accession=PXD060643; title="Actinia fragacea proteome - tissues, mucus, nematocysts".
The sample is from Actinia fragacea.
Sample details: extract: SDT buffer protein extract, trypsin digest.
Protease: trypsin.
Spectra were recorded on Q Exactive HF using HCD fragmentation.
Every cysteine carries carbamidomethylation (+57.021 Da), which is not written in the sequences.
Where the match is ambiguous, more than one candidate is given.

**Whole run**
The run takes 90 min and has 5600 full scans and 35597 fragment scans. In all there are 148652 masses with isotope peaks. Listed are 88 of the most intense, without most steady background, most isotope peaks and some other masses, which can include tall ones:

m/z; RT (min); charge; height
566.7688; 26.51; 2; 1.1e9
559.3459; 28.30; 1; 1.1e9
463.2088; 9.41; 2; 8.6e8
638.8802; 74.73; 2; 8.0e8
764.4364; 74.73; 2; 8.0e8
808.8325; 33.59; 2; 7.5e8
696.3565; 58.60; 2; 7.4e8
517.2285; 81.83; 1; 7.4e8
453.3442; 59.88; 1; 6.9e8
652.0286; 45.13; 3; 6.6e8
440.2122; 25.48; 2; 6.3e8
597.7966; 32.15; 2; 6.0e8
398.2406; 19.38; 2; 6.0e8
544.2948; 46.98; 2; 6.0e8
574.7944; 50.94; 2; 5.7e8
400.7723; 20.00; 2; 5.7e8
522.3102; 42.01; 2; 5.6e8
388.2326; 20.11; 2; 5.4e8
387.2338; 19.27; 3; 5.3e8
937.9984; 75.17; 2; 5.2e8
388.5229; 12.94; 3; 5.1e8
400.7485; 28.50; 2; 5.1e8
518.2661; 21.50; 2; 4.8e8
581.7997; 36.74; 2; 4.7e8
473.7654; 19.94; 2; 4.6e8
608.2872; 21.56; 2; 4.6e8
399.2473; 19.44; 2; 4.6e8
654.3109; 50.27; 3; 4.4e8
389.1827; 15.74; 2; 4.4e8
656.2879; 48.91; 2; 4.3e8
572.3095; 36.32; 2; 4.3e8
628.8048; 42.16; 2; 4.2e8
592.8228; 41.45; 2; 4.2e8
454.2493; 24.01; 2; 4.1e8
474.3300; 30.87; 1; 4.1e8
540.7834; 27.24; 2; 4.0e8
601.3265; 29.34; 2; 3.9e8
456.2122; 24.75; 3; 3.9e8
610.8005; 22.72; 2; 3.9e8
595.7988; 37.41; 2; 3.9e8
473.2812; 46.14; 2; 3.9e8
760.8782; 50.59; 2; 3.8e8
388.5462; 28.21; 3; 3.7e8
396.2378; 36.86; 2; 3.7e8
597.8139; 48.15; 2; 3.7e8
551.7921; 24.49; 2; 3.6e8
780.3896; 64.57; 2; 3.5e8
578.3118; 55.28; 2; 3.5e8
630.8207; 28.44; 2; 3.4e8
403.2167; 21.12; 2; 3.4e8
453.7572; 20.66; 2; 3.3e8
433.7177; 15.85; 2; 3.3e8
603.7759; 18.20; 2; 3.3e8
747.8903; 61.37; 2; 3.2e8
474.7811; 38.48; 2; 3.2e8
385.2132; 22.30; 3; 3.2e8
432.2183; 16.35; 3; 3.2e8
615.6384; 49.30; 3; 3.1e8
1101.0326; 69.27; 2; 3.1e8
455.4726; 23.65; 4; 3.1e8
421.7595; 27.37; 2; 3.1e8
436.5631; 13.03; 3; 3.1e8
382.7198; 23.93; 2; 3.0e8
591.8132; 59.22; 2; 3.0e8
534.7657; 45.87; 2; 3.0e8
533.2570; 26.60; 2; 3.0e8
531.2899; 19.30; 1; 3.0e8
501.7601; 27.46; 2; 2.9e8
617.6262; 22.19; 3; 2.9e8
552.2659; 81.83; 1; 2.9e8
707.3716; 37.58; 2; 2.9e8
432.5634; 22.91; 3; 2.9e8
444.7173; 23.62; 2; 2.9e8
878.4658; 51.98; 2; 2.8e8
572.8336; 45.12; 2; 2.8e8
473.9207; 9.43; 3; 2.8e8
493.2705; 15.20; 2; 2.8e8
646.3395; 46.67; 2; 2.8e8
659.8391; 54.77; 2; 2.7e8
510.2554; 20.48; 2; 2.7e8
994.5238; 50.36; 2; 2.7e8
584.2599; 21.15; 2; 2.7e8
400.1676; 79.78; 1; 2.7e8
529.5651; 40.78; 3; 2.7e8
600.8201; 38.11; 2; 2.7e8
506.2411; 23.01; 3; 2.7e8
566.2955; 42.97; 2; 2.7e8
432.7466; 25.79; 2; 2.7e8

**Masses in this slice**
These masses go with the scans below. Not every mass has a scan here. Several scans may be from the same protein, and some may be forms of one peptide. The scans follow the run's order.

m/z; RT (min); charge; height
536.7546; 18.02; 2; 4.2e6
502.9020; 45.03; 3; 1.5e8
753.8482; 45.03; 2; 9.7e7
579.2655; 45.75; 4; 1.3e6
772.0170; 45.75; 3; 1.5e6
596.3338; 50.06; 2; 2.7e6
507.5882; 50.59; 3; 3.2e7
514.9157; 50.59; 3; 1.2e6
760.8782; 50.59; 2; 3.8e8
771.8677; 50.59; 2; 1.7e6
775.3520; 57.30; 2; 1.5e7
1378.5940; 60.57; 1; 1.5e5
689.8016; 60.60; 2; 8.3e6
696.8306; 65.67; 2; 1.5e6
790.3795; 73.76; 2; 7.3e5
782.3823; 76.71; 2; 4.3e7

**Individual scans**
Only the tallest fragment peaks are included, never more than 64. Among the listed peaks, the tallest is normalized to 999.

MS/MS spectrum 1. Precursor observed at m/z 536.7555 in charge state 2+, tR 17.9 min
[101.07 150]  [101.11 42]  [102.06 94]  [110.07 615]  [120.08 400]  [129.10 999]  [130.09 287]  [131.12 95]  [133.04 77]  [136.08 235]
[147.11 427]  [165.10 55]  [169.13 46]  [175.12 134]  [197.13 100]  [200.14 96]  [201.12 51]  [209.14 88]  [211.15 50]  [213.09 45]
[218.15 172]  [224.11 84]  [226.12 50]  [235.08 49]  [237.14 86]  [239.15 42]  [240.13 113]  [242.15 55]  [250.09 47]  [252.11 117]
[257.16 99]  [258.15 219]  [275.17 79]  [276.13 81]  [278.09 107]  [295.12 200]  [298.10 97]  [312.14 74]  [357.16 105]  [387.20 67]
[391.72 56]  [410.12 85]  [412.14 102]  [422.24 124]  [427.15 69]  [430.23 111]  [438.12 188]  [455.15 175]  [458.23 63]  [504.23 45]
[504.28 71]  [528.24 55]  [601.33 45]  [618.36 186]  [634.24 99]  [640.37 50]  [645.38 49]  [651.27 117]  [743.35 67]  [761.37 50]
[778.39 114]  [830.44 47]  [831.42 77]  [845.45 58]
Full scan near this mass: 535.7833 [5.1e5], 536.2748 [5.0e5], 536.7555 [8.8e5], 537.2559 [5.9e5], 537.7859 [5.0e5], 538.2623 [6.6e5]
Interpretation: (+43.01)-NHCPVFQK, probability 85%; else none of these, probability 15%
Annotated peaks: 101.07 immonium Q, 101.11 immonium K, 110.07 immonium H, 120.08 immonium F, 129.10 y1-H2O, 130.09 y1-NH3, 133.04 immonium C(cam), 147.11 y1, 169.13 internal PV-CO, 197.13 internal PV, 257.16 y2-H2O, 258.15 y2-NH3, 275.17 y2, 276.13 internal FQ, 278.09 b2-NH3, 295.12 b2, 298.10 internal HC, 357.16 internal CPV, 422.24 y3, 427.15 a3, 438.12 b3-NH3, 455.15 b3, 458.23 y7++, 504.23 internal CPVF, 504.28 y4-NH3, 528.24 p-NH3++, 601.33 y5-NH3, 618.36 y5, 634.24 b5-NH3, 651.27 b5, 761.37 y6-NH3, 778.39 y6

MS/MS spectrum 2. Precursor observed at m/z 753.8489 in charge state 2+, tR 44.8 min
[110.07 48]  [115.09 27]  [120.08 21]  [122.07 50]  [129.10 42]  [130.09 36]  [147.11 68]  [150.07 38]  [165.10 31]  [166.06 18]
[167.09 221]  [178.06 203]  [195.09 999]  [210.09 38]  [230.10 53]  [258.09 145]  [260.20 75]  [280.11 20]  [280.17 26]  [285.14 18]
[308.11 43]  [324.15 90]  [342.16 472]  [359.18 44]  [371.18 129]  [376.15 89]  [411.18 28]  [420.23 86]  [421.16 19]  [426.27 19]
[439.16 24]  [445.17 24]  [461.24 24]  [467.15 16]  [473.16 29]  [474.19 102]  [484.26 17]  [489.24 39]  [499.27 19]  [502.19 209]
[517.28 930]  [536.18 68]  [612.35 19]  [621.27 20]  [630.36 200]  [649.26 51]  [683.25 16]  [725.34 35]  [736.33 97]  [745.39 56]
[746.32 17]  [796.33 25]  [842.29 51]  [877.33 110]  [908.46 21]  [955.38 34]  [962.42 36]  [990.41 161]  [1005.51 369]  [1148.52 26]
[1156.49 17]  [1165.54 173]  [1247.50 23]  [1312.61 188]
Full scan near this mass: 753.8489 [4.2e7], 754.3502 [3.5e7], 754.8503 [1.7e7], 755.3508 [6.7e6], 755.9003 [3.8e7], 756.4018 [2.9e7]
Interpretation: GHFCPYDIPCLK, probability 99%
Annotated peaks: 110.07 immonium H, 120.08 immonium F, 129.10 y1-H2O, 130.09 y1-NH3, 147.11 y1, 167.09 a2, 195.09 b2, 230.10 internal CP-CO, 258.09 internal CP, 260.20 y2, 280.11 internal FC-CO, 285.14 internal HF, 308.11 internal FC, 324.15 b3-H2O, 342.16 b3, 371.18 internal IPC, 376.15 internal PYD, 420.23 y3, 421.16 internal CPY, 445.17 internal HFC, 474.19 a4, 484.26 internal IPCL, 489.24 internal PYDI, 499.27 y4-H2O, 502.19 b4, 517.28 y4, 536.18 internal CPYD, 630.36 y5, 725.34 y11++, 745.39 y6, 746.32 internal PYDIPC, 877.33 b7, 908.46 y7, 962.42 a8, 990.41 b8, 1005.51 y8, 1148.52 y9-NH3, 1165.54 y9, 1247.50 b10, 1312.61 y10

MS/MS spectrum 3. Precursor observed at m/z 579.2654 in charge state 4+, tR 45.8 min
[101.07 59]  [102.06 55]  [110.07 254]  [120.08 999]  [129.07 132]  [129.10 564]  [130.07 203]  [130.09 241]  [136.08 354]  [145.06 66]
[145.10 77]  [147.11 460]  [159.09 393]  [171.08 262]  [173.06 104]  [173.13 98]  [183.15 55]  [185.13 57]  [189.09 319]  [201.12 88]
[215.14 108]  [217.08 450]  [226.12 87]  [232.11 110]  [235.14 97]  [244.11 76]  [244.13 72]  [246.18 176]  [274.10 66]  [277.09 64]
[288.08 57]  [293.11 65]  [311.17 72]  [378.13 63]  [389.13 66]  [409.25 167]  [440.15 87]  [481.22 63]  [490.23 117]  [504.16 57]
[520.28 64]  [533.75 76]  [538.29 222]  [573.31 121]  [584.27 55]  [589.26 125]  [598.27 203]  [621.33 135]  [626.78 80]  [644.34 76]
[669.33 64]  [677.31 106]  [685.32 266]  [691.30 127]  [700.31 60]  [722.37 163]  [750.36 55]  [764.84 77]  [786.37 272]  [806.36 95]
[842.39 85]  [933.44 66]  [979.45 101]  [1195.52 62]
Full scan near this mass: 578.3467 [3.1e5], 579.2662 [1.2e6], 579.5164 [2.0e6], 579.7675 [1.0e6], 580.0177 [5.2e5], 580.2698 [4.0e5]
Interpretation: TDGDDKPIHSEWFTM(+15.99)EYVK, probability 99%
Annotated peaks: 102.06 immonium E, 110.07 immonium H, 120.08 immonium F, 129.10 y1-H2O, 130.09 y1-NH3, 136.08 immonium Y, 145.06 internal DG-CO, 147.11 y1, 159.09 immonium W, 173.06 internal DG, 189.09 a2, 217.08 b2, 244.13 internal DK, 246.18 y2, 274.10 b3, 277.09 internal M(+15.99)E, 288.08 internal DGD, 293.11 internal EY, 378.13 internal TM(+15.99)E, 389.13 b4, 409.25 y3, 440.15 internal M(+15.99)EY, 481.22 b9-H2O++, 490.23 b9++, 504.16 b5, 520.28 y4-H2O, 533.75 b10++, 538.29 y4, 589.26 b11-H2O++, 598.27 b11++, 621.33 y5-CH4SO, 685.32 y5, 691.30 b12++, 722.37 y6-CH4SO, 750.36 internal PIHSEW, 764.84 b13++, 786.37 y6, 806.36 b14-H2O++, 842.39 b8, 933.44 y7, 979.45 b9, 1195.52 b11

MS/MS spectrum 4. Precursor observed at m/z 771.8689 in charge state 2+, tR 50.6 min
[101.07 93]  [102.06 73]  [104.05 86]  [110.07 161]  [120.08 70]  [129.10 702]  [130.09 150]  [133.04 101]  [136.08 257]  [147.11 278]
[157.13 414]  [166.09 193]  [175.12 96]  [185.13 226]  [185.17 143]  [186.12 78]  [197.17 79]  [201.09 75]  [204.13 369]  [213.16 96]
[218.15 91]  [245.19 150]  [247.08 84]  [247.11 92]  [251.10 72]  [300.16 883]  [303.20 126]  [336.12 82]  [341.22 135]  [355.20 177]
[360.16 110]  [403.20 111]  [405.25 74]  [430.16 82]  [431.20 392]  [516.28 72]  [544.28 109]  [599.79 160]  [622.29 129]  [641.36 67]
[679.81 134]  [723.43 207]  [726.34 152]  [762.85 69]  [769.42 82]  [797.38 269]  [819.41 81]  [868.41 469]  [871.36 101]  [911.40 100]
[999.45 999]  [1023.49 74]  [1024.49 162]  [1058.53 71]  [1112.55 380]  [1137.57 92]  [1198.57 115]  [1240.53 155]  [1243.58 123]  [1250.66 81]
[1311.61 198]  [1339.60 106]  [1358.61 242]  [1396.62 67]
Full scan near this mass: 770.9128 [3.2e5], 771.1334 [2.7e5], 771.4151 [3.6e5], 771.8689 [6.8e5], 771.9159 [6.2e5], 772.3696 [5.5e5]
Interpretation: ALDMIMAASGEQVGK with a sodium ion in place of a proton (+21.982 Da); the site is not settled, probability 90%
Annotated peaks: 101.07 immonium Q, 104.05 immonium M, 129.10 y1-H2O, 130.09 y1-NH3, 147.11 y1, 157.13 a2, 185.13 b2, 186.12 y2-H2O, 204.13 y2, 247.08 internal DM, 300.16 b3, 303.20 y3, 360.16 internal LDM, 403.20 a4, 431.20 b4, 516.28 a5, 544.28 b5, 622.29 y12++, 679.81 y13++, 726.34 y7, 797.38 y8, 868.41 y9, 999.45 y10, 1112.55 y11, 1240.53 b12, 1243.58 y12, 1311.61 a13, 1339.60 b13, 1358.61 y13, 1396.62 b14

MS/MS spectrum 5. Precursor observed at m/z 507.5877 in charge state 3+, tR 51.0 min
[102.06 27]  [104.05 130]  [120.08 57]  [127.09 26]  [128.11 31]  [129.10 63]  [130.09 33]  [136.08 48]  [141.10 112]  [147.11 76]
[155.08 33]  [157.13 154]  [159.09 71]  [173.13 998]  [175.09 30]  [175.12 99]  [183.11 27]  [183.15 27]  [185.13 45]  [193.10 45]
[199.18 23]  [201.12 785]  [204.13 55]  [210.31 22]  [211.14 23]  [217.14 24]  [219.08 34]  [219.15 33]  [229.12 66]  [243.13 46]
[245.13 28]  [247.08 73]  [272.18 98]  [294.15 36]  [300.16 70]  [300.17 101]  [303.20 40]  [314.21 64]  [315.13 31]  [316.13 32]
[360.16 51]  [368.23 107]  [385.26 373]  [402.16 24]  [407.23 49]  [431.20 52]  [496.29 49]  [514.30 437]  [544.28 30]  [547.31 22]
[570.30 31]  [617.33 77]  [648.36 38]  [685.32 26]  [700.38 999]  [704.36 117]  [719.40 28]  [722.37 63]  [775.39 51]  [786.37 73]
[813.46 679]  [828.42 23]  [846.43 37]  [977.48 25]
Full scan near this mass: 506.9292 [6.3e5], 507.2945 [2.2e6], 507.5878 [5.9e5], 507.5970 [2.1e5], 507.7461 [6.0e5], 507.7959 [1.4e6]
Against scan 4, this peptide measures about 21.98 Da lighter. The peaks in common include scan 4's b2, b3, b4, b5, y1, y2 and y3. Shifted by that mass: scan 4's y7 to 704.36, y8 to 775.39, y9 to 846.43, y10 to 977.48.
Interpretation: ALDMIMAASGEQVGK, probability 90%
Annotated peaks: 102.06 immonium E, 104.05 immonium M, 129.10 y1-H2O, 130.09 y1-NH3, 147.11 y1, 157.13 a2, 185.13 b2, 204.13 y2, 300.16 b3, 303.20 y3, 431.20 b4, 544.28 b5, 617.33 y6, 704.36 y7, 775.39 y8, 828.42 y9-H2O, 846.43 y9, 977.48 y10

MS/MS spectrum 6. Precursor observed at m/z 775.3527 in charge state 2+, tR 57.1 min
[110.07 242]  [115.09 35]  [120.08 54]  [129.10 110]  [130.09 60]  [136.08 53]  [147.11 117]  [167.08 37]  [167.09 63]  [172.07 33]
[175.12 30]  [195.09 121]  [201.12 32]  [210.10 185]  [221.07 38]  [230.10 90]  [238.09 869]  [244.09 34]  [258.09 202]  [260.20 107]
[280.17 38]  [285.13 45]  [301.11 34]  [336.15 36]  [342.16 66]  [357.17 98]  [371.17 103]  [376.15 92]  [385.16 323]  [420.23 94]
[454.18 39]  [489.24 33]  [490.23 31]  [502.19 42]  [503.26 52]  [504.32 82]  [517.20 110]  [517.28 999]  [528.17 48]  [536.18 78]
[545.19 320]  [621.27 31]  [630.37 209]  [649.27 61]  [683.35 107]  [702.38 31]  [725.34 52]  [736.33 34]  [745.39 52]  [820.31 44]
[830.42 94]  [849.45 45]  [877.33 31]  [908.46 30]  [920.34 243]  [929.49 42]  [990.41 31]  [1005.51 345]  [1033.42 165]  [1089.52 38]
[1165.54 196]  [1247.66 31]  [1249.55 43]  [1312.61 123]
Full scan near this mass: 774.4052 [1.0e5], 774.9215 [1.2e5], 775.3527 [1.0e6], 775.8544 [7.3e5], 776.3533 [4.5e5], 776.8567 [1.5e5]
Against scan 2, the neutral mass is about 43.01 Da heavier. Shared peaks include scan 2's y4, y5, y6, y7, y8, y9, y10 and y11++. Moved by the same mass: that scan's b2 to 238.09, b3 to 385.16, b4 to 545.19, b7 to 920.34, b8 to 1033.42.
Interpretation: (+43.01)-GHFCPYDIPCLK, probability 90%
Annotated peaks: 110.07 immonium H, 120.08 immonium F, 129.10 y1-H2O, 130.09 y1-NH3, 136.08 immonium Y, 147.11 y1, 210.10 a2, 230.10 internal CP-CO, 238.09 b2, 258.09 internal CP, 260.20 y2, 285.13 internal HF, 357.17 a3, 371.17 internal IPC, 376.15 internal PYD, 385.16 b3, 420.23 y3, 489.24 internal PYDI, 503.26 y8++, 517.20 a4, 517.28 y4, 536.18 internal CPYD, 545.19 b4, 630.37 y5, 725.34 y11++, 745.39 y6, 908.46 y7, 920.34 b7, 1005.51 y8, 1033.42 b8, 1165.54 y9, 1312.61 y10

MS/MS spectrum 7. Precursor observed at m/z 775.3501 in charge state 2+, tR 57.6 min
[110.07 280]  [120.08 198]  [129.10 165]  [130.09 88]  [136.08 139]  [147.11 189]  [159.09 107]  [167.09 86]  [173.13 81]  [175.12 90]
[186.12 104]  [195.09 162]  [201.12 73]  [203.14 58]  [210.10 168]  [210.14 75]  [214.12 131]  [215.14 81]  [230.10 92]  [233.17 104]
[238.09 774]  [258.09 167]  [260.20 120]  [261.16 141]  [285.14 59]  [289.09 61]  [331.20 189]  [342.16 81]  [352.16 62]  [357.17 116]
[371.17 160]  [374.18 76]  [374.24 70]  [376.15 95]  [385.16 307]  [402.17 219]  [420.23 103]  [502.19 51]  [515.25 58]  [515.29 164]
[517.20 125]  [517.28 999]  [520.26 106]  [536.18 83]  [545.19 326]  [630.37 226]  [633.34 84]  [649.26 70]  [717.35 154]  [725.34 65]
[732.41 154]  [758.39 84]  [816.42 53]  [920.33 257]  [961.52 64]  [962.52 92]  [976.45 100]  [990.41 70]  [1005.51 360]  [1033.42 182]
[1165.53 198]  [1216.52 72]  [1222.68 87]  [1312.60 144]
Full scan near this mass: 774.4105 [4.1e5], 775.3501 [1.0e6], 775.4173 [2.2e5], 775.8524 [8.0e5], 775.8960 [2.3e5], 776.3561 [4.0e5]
Same precursor as scan 6. Recurring here: scan 6's y2, y3, y4, y5, y8, y9, y10 and y11++.
Interpretation: (+43.01)-GHFCPYDIPCLK, probability 90%
Annotated peaks: 110.07 immonium H, 120.08 immonium F, 129.10 y1-H2O, 130.09 y1-NH3, 136.08 immonium Y, 147.11 y1, 210.10 a2, 230.10 internal CP-CO, 238.09 b2, 258.09 internal CP, 260.20 y2, 285.14 internal HF, 357.17 a3, 371.17 internal IPC, 376.15 internal PYD, 385.16 b3, 420.23 y3, 517.20 a4, 517.28 y4, 536.18 internal CPYD, 545.19 b4, 630.37 y5, 725.34 y11++, 920.33 b7, 1005.51 y8, 1033.42 b8, 1165.53 y9, 1312.60 y10

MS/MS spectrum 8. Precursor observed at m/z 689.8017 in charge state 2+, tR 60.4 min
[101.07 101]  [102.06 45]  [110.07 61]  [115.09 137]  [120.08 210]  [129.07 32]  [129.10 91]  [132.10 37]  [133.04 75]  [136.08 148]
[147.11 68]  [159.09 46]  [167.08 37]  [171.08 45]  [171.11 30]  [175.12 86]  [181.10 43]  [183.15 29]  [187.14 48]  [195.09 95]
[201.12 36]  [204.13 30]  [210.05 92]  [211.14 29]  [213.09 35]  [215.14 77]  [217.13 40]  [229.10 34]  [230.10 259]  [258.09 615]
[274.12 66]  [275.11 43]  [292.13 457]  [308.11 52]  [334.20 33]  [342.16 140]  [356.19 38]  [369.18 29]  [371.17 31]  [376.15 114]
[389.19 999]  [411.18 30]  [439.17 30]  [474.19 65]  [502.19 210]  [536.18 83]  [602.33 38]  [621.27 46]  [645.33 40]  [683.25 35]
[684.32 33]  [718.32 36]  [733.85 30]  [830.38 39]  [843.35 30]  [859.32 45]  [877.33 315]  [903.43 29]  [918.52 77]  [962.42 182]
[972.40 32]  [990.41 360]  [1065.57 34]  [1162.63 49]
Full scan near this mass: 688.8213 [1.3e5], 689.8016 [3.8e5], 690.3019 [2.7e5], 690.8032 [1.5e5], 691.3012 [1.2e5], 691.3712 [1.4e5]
Compared with scan 2, the neutral mass is about 128.09 Da lighter. Recurring here: scan 2's b2, b3, b4, b7 and b8. Shifted by that mass: scan 2's y2 to 132.10 (y1 here), y3 to 292.13 (y2 here), y4 to 389.19 (y3 here).
Interpretation: GHFCPYDIPCL, probability 99%
Annotated peaks: 110.07 immonium H, 120.08 immonium F, 132.10 y1, 133.04 immonium C(cam), 136.08 immonium Y, 183.15 internal IP-CO, 195.09 b2, 211.14 internal IP, 230.10 internal CP-CO, 258.09 internal CP, 274.12 y2-H2O, 292.13 y2, 308.11 internal FC, 342.16 b3, 371.17 y3-H2O, 376.15 internal PYD, 389.19 y3, 439.17 b7++, 474.19 a4, 502.19 b4, 536.18 internal CPYD, 859.32 b7-H2O, 877.33 b7, 962.42 a8, 972.40 b8-H2O, 990.41 b8

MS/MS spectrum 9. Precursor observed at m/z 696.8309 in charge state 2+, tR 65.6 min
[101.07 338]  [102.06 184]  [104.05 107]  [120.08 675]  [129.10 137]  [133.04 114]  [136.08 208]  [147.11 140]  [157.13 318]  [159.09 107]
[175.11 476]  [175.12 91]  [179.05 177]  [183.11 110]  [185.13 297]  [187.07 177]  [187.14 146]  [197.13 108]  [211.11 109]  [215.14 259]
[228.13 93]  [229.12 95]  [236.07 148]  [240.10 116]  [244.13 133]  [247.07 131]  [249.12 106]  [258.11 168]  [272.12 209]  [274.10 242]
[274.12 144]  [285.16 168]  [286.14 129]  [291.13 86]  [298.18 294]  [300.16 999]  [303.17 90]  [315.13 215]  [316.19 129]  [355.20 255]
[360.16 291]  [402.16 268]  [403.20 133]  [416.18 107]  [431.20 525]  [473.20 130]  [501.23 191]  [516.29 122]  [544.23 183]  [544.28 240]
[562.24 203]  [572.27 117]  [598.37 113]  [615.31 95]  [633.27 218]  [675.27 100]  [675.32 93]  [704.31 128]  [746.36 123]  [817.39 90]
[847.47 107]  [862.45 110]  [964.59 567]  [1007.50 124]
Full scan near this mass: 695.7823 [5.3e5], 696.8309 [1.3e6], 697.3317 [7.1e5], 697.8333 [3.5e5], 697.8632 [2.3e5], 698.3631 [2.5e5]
Relative to scan 5, this peptide measures about 128.09 Da lighter. Shared peaks include that scan's b2, b3, b4 and b5. Shifted by that mass: scan 5's y3 to 175.11 (y2 here).
Interpretation: ALDMIMAASGEQVG, probability 99%
Annotated peaks: 101.07 immonium Q, 102.06 immonium E, 104.05 immonium M, 157.13 a2, 175.11 y2, 185.13 b2, 274.10 internal SGE, 274.12 internal MAA, 285.16 y3-H2O, 286.14 y3-NH3, 300.16 b3, 303.17 y3, 315.13 internal GEQ, 360.16 internal LDM, 402.16 internal SGEQ, 403.20 a4, 431.20 b4, 516.29 a5, 544.28 b5, 675.32 b6, 746.36 b7, 817.39 b8

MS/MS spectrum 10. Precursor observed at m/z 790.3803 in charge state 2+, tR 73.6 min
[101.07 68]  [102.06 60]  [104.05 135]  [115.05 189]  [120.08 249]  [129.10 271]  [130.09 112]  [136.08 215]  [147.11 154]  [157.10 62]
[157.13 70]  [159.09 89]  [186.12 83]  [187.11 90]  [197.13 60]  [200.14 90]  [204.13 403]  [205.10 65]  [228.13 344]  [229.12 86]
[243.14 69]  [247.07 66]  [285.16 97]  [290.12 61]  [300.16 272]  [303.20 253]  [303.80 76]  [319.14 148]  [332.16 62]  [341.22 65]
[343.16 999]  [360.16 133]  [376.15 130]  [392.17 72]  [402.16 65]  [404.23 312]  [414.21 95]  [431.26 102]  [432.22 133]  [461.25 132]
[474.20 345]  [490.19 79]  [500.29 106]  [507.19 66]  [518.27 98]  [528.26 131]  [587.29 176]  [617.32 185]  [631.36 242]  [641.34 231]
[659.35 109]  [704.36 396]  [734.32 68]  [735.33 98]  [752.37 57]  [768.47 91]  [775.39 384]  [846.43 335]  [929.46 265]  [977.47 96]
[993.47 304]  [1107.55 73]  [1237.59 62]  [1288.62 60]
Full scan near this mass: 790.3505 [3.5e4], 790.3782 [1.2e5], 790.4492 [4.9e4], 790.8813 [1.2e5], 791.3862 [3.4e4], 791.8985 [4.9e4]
Relative to scan 5, this peptide measures about 59.00 Da heavier. The peaks in common include scan 5's y1, y2, y3, y6, y7, y8 and y9.
Interpretation: (+43.01)-ALDMIM(+15.99)AASGEQVGK, probability 90%
Annotated peaks: 101.07 immonium Q, 102.06 immonium E, 104.05 immonium M, 115.05 b1, 129.10 y1-H2O, 130.09 y1-NH3, 147.11 y1, 157.10 internal VG, 186.12 y2-H2O, 187.11 y2-NH3, 200.14 a2, 204.13 y2, 228.13 b2, 229.12 internal LD, 247.07 internal DM, 285.16 internal QVG, 290.12 internal M(+15.99)AA, 303.20 y3, 332.16 internal IM(+15.99)A, 343.16 b3, 360.16 internal LDM, 392.17 internal MIM(+15.99), 402.16 internal SGEQ, 431.26 y4, 474.20 b4, 507.19 internal DMIM(+15.99), 587.29 b5, 617.32 y6, 704.36 y7, 734.32 b6, 775.39 y8, 846.43 y9, 993.47 y10, 1237.59 y12, 1288.62 y13-CH4SO

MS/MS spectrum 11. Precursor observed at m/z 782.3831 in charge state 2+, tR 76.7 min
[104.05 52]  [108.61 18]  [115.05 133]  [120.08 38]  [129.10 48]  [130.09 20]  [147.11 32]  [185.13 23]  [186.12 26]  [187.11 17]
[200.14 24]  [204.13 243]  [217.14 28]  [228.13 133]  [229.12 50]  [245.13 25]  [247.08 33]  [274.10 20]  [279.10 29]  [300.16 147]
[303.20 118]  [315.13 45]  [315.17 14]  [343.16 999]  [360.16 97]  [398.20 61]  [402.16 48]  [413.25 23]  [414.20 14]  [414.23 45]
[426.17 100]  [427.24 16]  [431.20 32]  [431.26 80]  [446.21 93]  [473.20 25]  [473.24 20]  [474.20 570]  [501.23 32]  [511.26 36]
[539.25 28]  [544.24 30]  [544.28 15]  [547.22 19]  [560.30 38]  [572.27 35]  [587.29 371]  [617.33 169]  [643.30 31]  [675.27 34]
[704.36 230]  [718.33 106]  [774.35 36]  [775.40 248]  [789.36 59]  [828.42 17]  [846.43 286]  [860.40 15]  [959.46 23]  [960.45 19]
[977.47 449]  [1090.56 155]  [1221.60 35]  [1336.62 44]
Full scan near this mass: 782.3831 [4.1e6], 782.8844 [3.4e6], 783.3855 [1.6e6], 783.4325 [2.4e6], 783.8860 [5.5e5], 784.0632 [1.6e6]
Against scan 10, this peptide measures about 15.99 Da lighter. Recurring here: that scan's y1, y2, y3, y4, y6, y7, y8 and y9. Shifted by that mass: scan 10's b6 to 718.33, y10 to 977.47, y12 to 1221.60.
Interpretation: (+43.01)-ALDMIMAASGEQVGK, probability 90%
Annotated peaks: 104.05 immonium M, 115.05 b1, 129.10 y1-H2O, 130.09 y1-NH3, 147.11 y1, 186.12 y2-H2O, 187.11 y2-NH3, 200.14 a2, 204.13 y2, 217.14 internal MI-CO, 228.13 b2, 229.12 internal LD, 245.13 internal MI, 247.08 internal DM, 274.10 internal SGE, 303.20 y3, 315.13 internal GEQ, 315.17 a3, 343.16 b3, 360.16 internal LDM, 402.16 internal SGEQ, 413.25 y4-H2O, 414.20 internal GEQV, 414.23 y4-NH3, 431.26 y4, 446.21 a4, 473.24 internal LDMI, 474.20 b4, 560.30 y5, 587.29 b5, 617.33 y6, 704.36 y7, 718.33 b6, 775.40 y8, 789.36 b7, 828.42 y9-H2O, 846.43 y9, 860.40 b8, 959.46 y10-H2O, 960.45 y10-NH3, 977.47 y10, 1090.56 y11, 1221.60 y12, 1336.62 y13

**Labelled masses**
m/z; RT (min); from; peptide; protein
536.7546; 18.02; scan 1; (+43.01)-NHCPVFQK; Uncharacterized protein LOC116290938 (A0A6P8HMQ5)
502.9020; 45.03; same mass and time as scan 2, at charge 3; GHFCPYDIPCLK; Uncharacterized protein LOC116290938 (A0A6P8HMQ5)
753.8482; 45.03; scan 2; GHFCPYDIPCLK; Uncharacterized protein LOC116290938 (A0A6P8HMQ5)
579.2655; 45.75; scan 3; TDGDDKPIHSEWFTM(+15.99)EYVK; Uncharacterized protein LOC116290938 (A0A6P8HMQ5)
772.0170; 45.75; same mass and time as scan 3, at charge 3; TDGDDKPIHSEWFTM(+15.99)EYVK; Uncharacterized protein LOC116290938 (A0A6P8HMQ5)
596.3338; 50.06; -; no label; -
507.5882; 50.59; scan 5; ALDMIMAASGEQVGK; Uncharacterized protein LOC116290938 (A0A6P8HMQ5)
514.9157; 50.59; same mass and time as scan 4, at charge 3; ALDMIMAASGEQVGK, carrying a sodium ion in place of a proton (+21.982 Da) at an undetermined site; Uncharacterized protein LOC116290938 (A0A6P8HMQ5)
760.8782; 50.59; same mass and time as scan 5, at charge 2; ALDMIMAASGEQVGK; Uncharacterized protein LOC116290938 (A0A6P8HMQ5)
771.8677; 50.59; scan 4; ALDMIMAASGEQVGK, carrying a sodium ion in place of a proton (+21.982 Da) at an undetermined site; Uncharacterized protein LOC116290938 (A0A6P8HMQ5)
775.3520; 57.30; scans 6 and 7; (+43.01)-GHFCPYDIPCLK; Uncharacterized protein LOC116290938 (A0A6P8HMQ5)
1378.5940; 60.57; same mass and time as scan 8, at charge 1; GHFCPYDIPCL; Uncharacterized protein LOC116290938 (A0A6P8HMQ5)
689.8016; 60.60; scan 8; GHFCPYDIPCL; Uncharacterized protein LOC116290938 (A0A6P8HMQ5)
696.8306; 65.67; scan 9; ALDMIMAASGEQVG; Uncharacterized protein LOC116290938 (A0A6P8HMQ5)
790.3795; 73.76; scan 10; (+43.01)-ALDMIM(+15.99)AASGEQVGK; Uncharacterized protein LOC116290938 (A0A6P8HMQ5)
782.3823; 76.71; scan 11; (+43.01)-ALDMIMAASGEQVGK; Uncharacterized protein LOC116290938 (A0A6P8HMQ5)

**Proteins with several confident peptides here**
- Scans 1, 2, 3, 4, 5, 6, 7, 8, 9, 10 and 11: 6 peptides of Uncharacterized protein LOC116290938 (LOC116290938, A0A6P8HMQ5, Actinia tenebrosa). These scans cover residues 241-260, 304-318 and 333-351 of its 676 residues.